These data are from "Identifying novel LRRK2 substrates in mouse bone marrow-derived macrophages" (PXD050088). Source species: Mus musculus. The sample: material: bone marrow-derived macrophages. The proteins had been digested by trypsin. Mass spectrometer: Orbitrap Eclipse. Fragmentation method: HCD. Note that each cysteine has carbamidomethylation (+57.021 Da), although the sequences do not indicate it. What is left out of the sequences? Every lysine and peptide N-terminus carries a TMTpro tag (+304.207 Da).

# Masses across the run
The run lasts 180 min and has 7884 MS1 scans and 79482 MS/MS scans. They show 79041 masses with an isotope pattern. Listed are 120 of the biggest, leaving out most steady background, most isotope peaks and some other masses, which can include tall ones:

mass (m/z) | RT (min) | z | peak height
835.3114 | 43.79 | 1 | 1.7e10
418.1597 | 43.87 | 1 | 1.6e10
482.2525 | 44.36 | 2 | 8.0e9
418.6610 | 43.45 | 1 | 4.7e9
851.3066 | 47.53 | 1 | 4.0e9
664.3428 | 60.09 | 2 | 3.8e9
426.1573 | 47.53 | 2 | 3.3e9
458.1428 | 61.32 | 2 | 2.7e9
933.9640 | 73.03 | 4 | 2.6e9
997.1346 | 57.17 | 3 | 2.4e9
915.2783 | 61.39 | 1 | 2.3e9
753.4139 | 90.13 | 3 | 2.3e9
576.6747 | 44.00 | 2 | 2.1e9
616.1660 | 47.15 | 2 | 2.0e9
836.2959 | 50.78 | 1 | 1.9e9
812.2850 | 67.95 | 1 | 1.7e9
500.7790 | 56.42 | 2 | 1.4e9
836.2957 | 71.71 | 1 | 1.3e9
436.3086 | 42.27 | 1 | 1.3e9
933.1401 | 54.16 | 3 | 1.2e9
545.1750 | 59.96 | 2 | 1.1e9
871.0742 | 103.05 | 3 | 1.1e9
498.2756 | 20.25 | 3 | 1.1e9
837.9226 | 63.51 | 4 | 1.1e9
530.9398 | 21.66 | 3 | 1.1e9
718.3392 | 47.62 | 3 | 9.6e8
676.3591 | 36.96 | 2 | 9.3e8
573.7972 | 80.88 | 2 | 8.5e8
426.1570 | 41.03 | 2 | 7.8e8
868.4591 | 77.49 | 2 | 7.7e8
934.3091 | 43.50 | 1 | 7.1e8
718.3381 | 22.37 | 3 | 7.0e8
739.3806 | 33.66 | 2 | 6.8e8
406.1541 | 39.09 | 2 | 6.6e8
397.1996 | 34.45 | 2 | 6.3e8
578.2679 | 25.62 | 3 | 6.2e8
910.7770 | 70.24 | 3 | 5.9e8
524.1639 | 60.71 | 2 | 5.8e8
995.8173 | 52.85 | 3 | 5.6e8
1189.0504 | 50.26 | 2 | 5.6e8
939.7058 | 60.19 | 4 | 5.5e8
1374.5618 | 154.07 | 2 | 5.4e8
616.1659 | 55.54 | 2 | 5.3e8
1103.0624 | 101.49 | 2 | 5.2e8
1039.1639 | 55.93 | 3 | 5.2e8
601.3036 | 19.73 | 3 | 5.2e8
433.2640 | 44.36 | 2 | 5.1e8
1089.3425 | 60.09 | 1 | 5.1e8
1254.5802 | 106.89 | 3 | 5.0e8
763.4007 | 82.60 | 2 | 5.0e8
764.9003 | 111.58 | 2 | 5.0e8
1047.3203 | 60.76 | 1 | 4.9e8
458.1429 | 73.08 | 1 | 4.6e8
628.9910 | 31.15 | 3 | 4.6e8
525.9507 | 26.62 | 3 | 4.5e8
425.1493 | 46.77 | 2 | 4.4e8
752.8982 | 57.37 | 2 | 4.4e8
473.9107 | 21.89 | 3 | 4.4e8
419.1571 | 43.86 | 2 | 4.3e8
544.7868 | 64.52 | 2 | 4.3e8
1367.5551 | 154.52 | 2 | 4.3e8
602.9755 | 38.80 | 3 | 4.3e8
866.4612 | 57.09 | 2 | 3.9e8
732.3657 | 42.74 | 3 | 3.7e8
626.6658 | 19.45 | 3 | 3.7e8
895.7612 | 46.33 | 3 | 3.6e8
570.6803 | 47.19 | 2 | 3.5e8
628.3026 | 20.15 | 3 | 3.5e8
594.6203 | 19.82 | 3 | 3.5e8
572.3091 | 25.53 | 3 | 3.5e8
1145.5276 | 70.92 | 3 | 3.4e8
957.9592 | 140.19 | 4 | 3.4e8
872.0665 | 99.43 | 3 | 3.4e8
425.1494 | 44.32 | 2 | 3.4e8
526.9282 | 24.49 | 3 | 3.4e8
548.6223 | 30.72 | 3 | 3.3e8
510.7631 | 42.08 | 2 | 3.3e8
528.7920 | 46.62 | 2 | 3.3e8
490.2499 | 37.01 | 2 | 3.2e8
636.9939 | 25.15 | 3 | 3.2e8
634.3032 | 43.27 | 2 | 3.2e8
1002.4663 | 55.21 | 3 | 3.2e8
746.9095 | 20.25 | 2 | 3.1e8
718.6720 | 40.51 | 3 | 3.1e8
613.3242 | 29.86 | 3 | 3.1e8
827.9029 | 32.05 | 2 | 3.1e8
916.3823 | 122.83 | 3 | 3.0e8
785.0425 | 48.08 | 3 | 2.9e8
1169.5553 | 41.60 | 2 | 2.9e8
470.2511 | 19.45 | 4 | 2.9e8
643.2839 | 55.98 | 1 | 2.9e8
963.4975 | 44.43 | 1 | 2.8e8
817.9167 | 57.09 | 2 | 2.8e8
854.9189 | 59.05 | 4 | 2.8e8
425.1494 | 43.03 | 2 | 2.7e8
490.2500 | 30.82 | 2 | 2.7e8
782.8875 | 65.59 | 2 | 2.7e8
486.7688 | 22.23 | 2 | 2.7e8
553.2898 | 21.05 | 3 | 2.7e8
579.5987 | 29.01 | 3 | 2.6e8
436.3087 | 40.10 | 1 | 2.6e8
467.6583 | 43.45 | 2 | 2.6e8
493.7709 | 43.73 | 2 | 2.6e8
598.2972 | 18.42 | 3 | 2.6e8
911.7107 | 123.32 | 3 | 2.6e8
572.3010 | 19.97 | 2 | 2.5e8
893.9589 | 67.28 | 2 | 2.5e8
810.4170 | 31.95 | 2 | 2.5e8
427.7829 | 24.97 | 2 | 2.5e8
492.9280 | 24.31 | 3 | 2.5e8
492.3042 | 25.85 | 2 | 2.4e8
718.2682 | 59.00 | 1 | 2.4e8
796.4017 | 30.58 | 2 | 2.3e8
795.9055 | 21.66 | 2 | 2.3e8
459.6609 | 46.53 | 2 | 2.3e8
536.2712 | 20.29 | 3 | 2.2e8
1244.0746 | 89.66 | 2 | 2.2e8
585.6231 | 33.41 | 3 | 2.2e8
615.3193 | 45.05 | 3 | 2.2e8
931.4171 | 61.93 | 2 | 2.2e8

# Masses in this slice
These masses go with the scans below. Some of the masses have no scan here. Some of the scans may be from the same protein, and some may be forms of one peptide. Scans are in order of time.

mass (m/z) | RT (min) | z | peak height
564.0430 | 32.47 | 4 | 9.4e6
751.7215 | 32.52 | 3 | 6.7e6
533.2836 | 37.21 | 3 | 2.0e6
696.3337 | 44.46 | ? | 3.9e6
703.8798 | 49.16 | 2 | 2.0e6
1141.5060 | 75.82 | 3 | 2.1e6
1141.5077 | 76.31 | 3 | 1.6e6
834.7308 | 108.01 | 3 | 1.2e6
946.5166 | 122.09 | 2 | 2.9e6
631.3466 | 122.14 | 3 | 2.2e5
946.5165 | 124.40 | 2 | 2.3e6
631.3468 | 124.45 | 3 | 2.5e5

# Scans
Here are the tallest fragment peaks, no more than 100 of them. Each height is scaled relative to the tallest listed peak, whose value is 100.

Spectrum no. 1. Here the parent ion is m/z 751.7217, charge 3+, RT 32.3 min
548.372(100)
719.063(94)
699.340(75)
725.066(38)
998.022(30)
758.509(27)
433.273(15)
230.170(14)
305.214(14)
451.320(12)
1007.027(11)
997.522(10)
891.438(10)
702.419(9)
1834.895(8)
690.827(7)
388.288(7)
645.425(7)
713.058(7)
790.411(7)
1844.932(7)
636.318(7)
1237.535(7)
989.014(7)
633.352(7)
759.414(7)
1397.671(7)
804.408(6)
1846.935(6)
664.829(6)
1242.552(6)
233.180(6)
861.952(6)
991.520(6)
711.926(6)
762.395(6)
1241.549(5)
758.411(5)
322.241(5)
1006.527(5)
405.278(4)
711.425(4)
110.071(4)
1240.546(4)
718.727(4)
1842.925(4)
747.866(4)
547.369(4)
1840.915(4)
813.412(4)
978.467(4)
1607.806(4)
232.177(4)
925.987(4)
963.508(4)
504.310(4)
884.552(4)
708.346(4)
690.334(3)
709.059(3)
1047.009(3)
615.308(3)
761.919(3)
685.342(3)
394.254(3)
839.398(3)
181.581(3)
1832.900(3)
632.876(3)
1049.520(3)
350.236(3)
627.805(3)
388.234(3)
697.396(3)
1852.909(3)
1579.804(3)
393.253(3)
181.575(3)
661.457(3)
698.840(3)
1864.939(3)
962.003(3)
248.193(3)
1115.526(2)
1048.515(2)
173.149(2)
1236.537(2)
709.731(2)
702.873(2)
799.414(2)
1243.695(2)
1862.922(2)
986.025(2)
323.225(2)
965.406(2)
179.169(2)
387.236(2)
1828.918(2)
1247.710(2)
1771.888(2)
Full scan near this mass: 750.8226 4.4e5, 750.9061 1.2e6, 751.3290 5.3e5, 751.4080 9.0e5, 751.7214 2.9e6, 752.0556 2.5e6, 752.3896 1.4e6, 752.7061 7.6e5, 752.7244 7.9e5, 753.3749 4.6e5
Best match: QAEEESHRGS(+79.97)PIPK (99%)
Protein: Deoxynucleotidyltransferase terminal-interacting protein 1 (Dnttip1, Q99LB0)
Fragment ions: 110.071 -> Imm-H, 305.214 -> tag ion, 405.278 -> a1, 433.273 -> b1, 451.320 -> y1, 504.310 -> b2, 548.372 -> y2, 627.805 -> b8-NH3(2+), 632.876 -> y9-H3PO4(2+), 633.352 -> b3, 636.318 -> b8(2+), 661.457 -> y3, 664.829 -> b9(2+), 697.396 -> y10-H3PO4(2+), 699.340 -> b10-H3PO4(2+), 719.063 -> prec-H3PO4(3+), 747.866 -> b11-H3PO4(2+), 758.509 -> y4, 761.919 -> y11-H3PO4(2+), 762.395 -> b4, 804.408 -> b12-H3PO4(2+), 861.952 -> y13-H3PO4(2+), 884.552 -> y6-H3PO4, 891.438 -> b5, 978.467 -> b6, 1115.526 -> b7, 1397.671 -> b10-H3PO4, 1607.806 -> b12-H3PO4

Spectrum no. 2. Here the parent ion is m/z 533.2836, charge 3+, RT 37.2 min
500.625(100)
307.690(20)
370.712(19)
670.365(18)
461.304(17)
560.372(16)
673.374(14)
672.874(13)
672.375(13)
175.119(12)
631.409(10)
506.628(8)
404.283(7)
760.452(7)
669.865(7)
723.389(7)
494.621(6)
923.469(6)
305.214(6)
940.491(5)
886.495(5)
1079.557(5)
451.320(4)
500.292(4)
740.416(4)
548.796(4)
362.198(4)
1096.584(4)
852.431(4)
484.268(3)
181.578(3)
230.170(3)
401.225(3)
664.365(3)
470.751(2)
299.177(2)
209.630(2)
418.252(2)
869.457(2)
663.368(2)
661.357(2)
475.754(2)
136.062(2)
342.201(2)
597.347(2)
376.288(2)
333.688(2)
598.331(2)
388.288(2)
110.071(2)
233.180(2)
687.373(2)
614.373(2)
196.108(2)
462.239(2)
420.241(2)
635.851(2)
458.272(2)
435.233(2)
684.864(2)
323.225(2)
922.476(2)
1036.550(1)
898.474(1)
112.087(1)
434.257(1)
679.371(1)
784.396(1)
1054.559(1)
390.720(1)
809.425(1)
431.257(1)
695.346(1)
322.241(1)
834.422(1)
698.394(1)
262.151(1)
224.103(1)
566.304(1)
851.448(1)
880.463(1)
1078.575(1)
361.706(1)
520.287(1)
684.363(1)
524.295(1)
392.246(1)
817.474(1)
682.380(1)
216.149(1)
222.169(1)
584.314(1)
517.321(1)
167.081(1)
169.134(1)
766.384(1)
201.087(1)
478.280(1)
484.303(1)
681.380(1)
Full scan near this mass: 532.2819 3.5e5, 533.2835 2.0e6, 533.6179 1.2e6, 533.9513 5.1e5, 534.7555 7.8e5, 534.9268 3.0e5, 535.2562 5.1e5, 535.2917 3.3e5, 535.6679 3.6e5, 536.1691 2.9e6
Best match: VGVAEGS(+79.97)PVSRR (99%)
Protein: Protein unc-13 homolog D (Unc13d, B2RUP2)
Fragment ions: 112.087 -> Imm-R-NH3, 175.119 -> y1, 201.087 -> int AE, 209.630 -> y3(2+), 299.177 -> y5-NH3(2+), 305.214 -> tag ion, 307.690 -> y5(2+), 342.201 -> y6-H3PO4(2+), 370.712 -> y7-H3PO4(2+), 376.288 -> a1, 401.225 -> y3-NH3, 404.283 -> b1, 418.252 -> y3, 435.233 -> y8-H3PO4(2+), 461.304 -> b2, 470.751 -> y9-H3PO4(2+), 500.292 -> y4-NH3, 500.625 -> prec-H3PO4(3+), 517.321 -> y4, 520.287 -> y10-H3PO4(2+), 548.796 -> y11-H3PO4(2+), 560.372 -> b3, 597.347 -> y5-NH3, 614.373 -> y5, 631.409 -> b4, 740.416 -> y7-H3PO4, 760.452 -> b5, 817.474 -> b6, 869.457 -> y8-H3PO4, 886.495 -> b7-H3PO4, 940.491 -> y9-H3PO4, 1096.584 -> y11-H3PO4

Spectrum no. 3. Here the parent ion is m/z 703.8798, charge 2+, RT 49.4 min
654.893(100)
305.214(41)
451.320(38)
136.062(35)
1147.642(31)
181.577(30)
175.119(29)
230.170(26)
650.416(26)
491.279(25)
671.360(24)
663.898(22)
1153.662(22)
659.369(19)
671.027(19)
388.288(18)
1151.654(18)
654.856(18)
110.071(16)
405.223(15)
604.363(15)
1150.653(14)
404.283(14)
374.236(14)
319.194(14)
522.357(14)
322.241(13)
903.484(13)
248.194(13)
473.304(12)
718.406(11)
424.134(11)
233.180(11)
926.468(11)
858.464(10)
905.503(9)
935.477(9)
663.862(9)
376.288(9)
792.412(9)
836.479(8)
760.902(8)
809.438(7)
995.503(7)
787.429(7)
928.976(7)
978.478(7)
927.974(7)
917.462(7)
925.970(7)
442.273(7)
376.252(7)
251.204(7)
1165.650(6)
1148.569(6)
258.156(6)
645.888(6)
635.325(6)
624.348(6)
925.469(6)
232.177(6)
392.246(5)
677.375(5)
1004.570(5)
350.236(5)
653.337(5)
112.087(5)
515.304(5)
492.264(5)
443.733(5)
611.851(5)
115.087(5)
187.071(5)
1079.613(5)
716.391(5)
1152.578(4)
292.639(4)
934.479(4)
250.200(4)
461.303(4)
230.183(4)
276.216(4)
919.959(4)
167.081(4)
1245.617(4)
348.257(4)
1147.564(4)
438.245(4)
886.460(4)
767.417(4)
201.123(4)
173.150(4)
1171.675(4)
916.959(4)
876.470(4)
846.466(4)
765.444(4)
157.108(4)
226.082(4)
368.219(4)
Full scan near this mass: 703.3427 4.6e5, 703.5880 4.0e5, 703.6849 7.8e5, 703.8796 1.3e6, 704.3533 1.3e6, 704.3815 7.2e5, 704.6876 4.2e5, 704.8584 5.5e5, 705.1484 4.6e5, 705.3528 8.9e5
Best match: VS(+79.97)ADGAAK (99%)
Protein: Non-histone chromosomal protein HMG-14 (Hmgn1, P18608)
Fragment ions: 305.214 -> tag ion, 376.288 -> a1, 404.283 -> b1, 451.320 -> y1, 473.304 -> b2-H3PO4, 522.357 -> y2, 650.416 -> y4, 654.893 -> prec-H3PO4(2+), 659.369 -> b4-H3PO4, 716.391 -> b5-H3PO4, 765.444 -> y5, 787.429 -> b6-H3PO4, 836.479 -> y6, 858.464 -> b7-H3PO4, 905.503 -> y7-H3PO4

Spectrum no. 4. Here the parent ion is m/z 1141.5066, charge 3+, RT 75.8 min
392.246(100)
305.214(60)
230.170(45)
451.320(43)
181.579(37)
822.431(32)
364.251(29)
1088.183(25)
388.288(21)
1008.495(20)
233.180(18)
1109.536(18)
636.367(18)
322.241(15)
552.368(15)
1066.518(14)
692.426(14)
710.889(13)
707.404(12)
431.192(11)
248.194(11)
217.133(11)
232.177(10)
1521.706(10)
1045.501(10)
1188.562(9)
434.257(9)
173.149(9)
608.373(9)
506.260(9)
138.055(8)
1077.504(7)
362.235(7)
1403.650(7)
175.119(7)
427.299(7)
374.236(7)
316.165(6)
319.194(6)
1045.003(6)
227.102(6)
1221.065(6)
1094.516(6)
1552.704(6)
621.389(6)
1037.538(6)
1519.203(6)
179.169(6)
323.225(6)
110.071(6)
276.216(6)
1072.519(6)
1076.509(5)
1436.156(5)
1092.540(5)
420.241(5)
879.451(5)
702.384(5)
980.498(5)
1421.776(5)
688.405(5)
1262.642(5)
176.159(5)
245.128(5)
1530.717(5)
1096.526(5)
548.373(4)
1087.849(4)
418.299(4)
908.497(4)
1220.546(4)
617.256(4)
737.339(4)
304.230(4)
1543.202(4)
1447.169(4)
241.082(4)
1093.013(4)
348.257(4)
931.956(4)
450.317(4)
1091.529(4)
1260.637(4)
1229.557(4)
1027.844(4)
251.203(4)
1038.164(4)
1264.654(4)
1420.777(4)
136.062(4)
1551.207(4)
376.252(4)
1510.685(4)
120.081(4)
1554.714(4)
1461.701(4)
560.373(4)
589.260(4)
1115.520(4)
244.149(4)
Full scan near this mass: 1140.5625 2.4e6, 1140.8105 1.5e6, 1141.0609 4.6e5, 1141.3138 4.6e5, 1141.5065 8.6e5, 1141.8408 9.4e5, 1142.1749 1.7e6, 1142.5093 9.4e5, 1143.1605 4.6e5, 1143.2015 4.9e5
Best match: SPFADGETPEM(+15.99)CM(+15.99)DNIRESEAS(+79.97)TK (95%)
Protein: Protein EVI2B (Evi2b, Q8VD58)
Fragment ions: 120.081 -> Imm-F, 305.214 -> tag ion, 316.165 -> int PFA, 364.251 -> a1, 392.246 -> b1, 431.192 -> int PFAD, 451.320 -> y1, 552.368 -> y2, 608.373 -> a3, 617.256 -> int PFADGE, 621.389 -> y3-H3PO4, 636.367 -> b3, 692.426 -> y4-H3PO4, 707.404 -> b4, 710.889 -> y10-H3PO4(2+), 822.431 -> b5, 879.451 -> b6, 908.497 -> y6-H3PO4, 980.498 -> a7, 1008.495 -> b7, 1037.538 -> y7-H3PO4, 1091.529 -> b8-H2O, 1092.540 -> b8-H2O M+1, 1109.536 -> b8, 1420.777 -> y10-H3PO4, 1421.776 -> y10-H3PO4 M+1

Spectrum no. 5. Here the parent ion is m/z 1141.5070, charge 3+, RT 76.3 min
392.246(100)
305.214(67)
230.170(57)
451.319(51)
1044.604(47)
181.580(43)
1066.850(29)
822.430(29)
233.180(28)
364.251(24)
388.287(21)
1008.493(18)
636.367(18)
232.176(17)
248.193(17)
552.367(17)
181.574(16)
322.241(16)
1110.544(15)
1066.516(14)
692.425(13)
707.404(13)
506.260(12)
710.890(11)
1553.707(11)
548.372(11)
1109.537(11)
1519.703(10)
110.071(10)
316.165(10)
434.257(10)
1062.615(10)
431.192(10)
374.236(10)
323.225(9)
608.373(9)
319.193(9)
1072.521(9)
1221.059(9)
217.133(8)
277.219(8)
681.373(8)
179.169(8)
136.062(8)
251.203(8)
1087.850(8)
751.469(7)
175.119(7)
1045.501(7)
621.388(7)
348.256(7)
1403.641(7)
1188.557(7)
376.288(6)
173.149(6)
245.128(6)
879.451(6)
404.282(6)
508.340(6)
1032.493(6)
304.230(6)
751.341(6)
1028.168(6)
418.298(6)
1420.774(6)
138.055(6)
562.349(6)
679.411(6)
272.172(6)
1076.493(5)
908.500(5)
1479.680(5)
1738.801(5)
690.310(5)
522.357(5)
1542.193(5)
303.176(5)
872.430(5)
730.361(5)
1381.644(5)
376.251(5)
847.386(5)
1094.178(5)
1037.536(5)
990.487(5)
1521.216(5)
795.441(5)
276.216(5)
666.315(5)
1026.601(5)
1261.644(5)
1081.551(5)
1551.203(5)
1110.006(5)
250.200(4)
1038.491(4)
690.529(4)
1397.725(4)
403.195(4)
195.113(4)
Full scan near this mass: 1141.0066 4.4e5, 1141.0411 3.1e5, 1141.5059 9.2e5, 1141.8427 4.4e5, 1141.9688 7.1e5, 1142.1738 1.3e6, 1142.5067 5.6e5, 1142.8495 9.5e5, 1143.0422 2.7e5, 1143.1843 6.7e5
The same precursor as scan 4 and at about the same time. Shared peaks include that scan's b3, b4, b5, b6, b7, b8, y1 and y2.
Best match: SPFADGETPEM(+15.99)CM(+15.99)DNIRESEAS(+79.97)TK (95%)
Protein: Protein EVI2B (Evi2b, Q8VD58)
Fragment ions: 305.214 -> tag ion, 316.165 -> int PFA, 364.251 -> a1, 392.246 -> b1, 431.192 -> int PFAD, 451.319 -> y1, 552.367 -> y2, 608.373 -> a3, 621.388 -> y3-H3PO4, 636.367 -> b3, 679.411 -> a4, 692.425 -> y4-H3PO4, 707.404 -> b4, 710.890 -> y10-H3PO4(2+), 822.430 -> b5, 879.451 -> b6, 908.500 -> y6-H3PO4, 990.487 -> b7-H2O, 1008.493 -> b7, 1037.536 -> y7-H3PO4, 1081.551 -> a8, 1109.537 -> b8, 1420.774 -> y10-H3PO4

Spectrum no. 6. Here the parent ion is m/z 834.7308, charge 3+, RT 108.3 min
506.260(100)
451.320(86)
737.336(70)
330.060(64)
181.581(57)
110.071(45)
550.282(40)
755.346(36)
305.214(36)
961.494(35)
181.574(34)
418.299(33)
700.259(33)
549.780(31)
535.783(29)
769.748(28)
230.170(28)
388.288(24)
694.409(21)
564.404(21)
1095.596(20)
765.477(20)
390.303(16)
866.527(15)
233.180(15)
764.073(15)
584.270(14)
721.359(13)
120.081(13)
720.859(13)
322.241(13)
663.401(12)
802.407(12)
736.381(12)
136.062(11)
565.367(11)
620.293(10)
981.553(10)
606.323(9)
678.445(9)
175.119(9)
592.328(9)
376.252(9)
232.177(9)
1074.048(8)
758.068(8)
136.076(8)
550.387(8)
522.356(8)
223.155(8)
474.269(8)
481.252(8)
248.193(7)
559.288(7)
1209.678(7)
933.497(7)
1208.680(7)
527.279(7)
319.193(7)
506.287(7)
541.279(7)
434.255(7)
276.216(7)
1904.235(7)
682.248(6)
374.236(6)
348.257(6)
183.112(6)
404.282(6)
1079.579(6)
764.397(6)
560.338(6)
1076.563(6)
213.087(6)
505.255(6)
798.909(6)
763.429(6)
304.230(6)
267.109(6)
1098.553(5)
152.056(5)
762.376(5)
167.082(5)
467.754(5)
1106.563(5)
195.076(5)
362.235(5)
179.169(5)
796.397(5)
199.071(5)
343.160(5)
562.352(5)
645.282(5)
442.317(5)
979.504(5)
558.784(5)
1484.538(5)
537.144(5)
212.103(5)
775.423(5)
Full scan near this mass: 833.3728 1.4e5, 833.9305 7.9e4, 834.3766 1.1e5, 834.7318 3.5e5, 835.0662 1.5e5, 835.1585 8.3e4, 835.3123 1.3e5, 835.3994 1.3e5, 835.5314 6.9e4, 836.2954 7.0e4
Best match: LFES(+79.97)S(+79.97)EHINDTSNLK (99%)
Protein: Protein EVI2B (Evi2b, Q8VD58)
Fragment ions: 110.071 -> Imm-H, 120.081 -> Imm-F, 305.214 -> tag ion, 343.160 -> int IND, 374.236 -> y4-H2O(2+), 390.303 -> a1, 418.299 -> b1, 451.320 -> y1, 564.404 -> y2, 565.367 -> b2, 678.445 -> y3, 694.409 -> b3, 763.429 -> b4-H3PO4, 765.477 -> y4, 866.527 -> y5, 981.553 -> y6, 1095.596 -> y7, 1208.680 -> y8, 1209.678 -> y8 M+1

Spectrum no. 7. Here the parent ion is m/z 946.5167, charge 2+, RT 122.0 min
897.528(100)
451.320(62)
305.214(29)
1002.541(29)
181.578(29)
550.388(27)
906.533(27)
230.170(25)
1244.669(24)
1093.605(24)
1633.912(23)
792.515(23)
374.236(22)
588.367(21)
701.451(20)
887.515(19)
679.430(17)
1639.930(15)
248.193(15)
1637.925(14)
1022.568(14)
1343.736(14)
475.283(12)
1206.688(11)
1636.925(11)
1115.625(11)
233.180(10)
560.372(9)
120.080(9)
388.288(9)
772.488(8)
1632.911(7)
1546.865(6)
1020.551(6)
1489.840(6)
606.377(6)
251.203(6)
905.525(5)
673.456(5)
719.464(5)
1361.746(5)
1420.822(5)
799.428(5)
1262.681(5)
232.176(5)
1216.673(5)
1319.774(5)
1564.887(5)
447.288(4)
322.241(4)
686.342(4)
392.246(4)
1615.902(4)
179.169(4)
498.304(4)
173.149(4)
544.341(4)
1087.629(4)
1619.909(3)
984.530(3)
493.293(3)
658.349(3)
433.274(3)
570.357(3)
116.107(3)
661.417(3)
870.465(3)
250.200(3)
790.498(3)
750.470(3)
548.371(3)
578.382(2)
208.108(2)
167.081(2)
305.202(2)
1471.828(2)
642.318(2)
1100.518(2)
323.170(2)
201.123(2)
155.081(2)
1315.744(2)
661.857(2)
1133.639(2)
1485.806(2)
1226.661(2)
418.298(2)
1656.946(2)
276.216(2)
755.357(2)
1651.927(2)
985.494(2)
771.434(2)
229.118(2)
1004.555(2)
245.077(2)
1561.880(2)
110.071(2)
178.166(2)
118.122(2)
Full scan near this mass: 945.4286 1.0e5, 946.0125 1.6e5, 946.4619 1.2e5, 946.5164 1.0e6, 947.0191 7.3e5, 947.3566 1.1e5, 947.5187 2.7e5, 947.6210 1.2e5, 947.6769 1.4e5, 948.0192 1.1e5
Best match: S(+79.97)TLLADDLEVK (90%); else ST(+79.97)LLADDLEVK (10%)
Protein: Protein EVI2B (Evi2b, Q8VD58)
Fragment ions for the leading candidate: 201.123 -> int DL-CO, 229.118 -> int DL, 305.214 -> tag ion, 451.320 -> y1, 475.283 -> b2-H3PO4, 550.388 -> y2, 588.367 -> b3-H3PO4, 658.349 -> a3, 661.417 -> y3-H2O, 679.430 -> y3, 686.342 -> b3, 701.451 -> b4-H3PO4, 771.434 -> a4, 772.488 -> b5-H3PO4, 792.515 -> y4, 799.428 -> b4, 870.465 -> b5, 887.515 -> b6-H3PO4, 897.528 -> prec-H3PO4(2+), 985.494 -> b6, 1002.541 -> b7-H3PO4, 1004.555 -> y6-H2O, 1022.568 -> y6, 1093.605 -> y7, 1100.518 -> b7, 1115.625 -> b8-H3PO4, 1206.688 -> y8, 1244.669 -> b9-H3PO4, 1319.774 -> y9, 1343.736 -> b10-H3PO4, 1420.822 -> y10

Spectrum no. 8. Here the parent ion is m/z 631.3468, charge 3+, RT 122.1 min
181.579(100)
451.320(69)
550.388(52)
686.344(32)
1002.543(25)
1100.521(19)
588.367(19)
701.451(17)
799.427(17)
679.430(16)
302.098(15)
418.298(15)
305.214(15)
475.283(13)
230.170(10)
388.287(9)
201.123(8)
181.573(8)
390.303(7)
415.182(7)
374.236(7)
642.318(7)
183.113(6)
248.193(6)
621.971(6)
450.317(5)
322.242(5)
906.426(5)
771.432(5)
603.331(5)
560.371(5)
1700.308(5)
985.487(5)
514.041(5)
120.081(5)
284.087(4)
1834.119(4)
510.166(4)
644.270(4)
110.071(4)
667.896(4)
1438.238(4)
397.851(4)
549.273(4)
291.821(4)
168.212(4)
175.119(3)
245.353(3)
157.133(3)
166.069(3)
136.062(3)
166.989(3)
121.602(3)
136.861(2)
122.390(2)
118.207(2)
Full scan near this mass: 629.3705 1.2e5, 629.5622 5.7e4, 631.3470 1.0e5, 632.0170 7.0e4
The same neutral mass as scan 7, at another charge and at about the same time. The peaks in common include that scan's b3, b4, b6, b7, y1, y2 and y3.
Best match: S(+79.97)TLLADDLEVK (75%); else ST(+79.97)LLADDLEVK (25%)
Protein: Protein EVI2B (Evi2b, Q8VD58)
Fragment ions for the leading candidate: 302.098 -> int ADD, 305.214 -> tag ion, 415.182 -> int LADD, 451.320 -> y1, 475.283 -> b2-H3PO4, 550.388 -> y2, 588.367 -> b3-H3PO4, 679.430 -> y3, 686.344 -> b3, 701.451 -> b4-H3PO4, 771.432 -> a4, 799.427 -> b4, 985.487 -> b6, 1002.543 -> b7-H3PO4, 1100.521 -> b7

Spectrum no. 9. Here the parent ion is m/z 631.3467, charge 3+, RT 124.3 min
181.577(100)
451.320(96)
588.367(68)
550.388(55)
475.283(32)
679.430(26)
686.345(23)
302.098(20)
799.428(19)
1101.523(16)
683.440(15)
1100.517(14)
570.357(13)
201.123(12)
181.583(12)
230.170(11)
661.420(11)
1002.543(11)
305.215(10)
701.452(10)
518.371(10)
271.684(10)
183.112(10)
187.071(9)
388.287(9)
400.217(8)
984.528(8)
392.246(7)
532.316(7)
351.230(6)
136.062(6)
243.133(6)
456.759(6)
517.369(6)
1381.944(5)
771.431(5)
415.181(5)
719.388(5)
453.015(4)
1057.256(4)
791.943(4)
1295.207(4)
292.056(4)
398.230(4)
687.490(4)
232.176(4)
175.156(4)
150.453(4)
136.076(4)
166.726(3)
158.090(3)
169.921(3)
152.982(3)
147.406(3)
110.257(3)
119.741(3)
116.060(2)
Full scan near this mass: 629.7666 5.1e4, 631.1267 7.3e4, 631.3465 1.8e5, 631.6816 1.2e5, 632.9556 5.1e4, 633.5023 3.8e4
Same neutral mass as scan 7, in a different charge state, but 2 min later. A modification may sit on another residue here, which would move the fragments between the two sites. Recurring here: scan 7's b3, b4, b7, y1, y2 and y3.
Best match: ST(+79.97)LLADDLEVK (98%)
Protein: Protein EVI2B (Evi2b, Q8VD58)
Fragment ions: 187.071 -> int AD, 243.133 -> int LE, 302.098 -> int ADD, 305.215 -> tag ion, 392.246 -> b1, 415.181 -> int LADD, 451.320 -> y1, 475.283 -> b2-H3PO4, 550.388 -> y2, 588.367 -> b3-H3PO4, 661.420 -> y3-H2O, 679.430 -> y3, 686.345 -> b3, 701.452 -> b4-H3PO4, 771.431 -> a4, 799.428 -> b4, 1002.543 -> b7-H3PO4, 1100.517 -> b7, 1101.523 -> b7 M+1

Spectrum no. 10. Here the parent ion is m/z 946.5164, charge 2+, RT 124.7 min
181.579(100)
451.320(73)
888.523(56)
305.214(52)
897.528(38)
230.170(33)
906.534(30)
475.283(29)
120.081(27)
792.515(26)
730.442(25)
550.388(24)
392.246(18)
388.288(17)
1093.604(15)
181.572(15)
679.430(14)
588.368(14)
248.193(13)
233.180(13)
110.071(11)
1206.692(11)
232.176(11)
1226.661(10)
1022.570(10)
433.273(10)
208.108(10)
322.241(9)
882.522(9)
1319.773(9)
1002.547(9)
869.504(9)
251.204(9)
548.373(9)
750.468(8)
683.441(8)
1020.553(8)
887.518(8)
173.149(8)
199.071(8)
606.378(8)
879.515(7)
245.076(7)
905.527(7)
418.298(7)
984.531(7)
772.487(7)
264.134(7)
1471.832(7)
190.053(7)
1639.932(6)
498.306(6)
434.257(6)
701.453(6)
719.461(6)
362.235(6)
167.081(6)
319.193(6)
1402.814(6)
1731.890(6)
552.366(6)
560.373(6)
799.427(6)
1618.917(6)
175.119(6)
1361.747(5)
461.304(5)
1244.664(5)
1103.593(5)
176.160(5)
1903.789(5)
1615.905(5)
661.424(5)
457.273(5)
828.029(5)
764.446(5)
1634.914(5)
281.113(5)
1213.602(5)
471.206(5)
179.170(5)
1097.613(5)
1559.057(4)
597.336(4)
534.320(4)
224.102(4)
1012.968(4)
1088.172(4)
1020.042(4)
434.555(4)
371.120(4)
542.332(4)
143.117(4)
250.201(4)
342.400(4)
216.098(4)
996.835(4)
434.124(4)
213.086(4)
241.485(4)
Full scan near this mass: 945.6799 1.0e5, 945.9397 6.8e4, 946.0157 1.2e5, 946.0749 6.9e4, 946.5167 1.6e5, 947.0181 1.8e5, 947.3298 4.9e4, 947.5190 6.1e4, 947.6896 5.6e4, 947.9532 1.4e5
The same neutral mass as scan 9, in a different charge state and at about the same time. Shared peaks include that scan's b1, b4, y1, y2 and y3.
Best match: ST(+79.97)LLADDLEVK (99%)
Protein: Protein EVI2B (Evi2b, Q8VD58)
Fragment ions: 305.214 -> tag ion, 392.246 -> b1, 451.320 -> y1, 475.283 -> b2-H3PO4, 550.388 -> y2, 588.368 -> b3-H3PO4, 661.424 -> y3-H2O, 679.430 -> y3, 701.453 -> b4-H3PO4, 772.487 -> b5-H3PO4, 792.515 -> y4, 799.427 -> b4, 887.518 -> b6-H3PO4, 897.528 -> prec-H3PO4(2+), 1002.547 -> b7-H3PO4, 1022.570 -> y6, 1093.604 -> y7, 1206.692 -> y8, 1213.602 -> b8, 1244.664 -> b9-H3PO4, 1319.773 -> y9, 1402.814 -> y10-H3PO4

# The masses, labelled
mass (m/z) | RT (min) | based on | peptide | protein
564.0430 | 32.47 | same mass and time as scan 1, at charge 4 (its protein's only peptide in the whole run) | QAEEESHRGS(+79.97)PIPK | Dnttip1 (rests on one peptide)
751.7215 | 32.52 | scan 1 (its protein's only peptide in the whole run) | QAEEESHRGS(+79.97)PIPK | Dnttip1 (rests on one peptide)
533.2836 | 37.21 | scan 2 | VGVAEGS(+79.97)PVSRR | Unc13d
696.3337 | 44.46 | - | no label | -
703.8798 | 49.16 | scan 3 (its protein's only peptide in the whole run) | VS(+79.97)ADGAAK | Hmgn1 (rests on one peptide)
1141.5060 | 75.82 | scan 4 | SPFADGETPEM(+15.99)CM(+15.99)DNIRESEAS(+79.97)TK | Evi2b
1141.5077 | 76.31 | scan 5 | SPFADGETPEM(+15.99)CM(+15.99)DNIRESEAS(+79.97)TK | Evi2b
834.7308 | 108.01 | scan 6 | LFES(+79.97)S(+79.97)EHINDTSNLK | Evi2b
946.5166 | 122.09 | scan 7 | S(+79.97)TLLADDLEVK (site uncertain) | Evi2b
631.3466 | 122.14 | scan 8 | S(+79.97)TLLADDLEVK (site uncertain) | Evi2b
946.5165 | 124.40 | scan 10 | ST(+79.97)LLADDLEVK | Evi2b
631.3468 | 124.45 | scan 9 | ST(+79.97)LLADDLEVK | Evi2b

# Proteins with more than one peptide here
- Scans 4, 5, 6, 7, 8, 9 and 10: 3 peptides of Protein EVI2B (Evi2b, Q8VD58). These scans cover residues 243-266 and 281-306 of its 444 residues.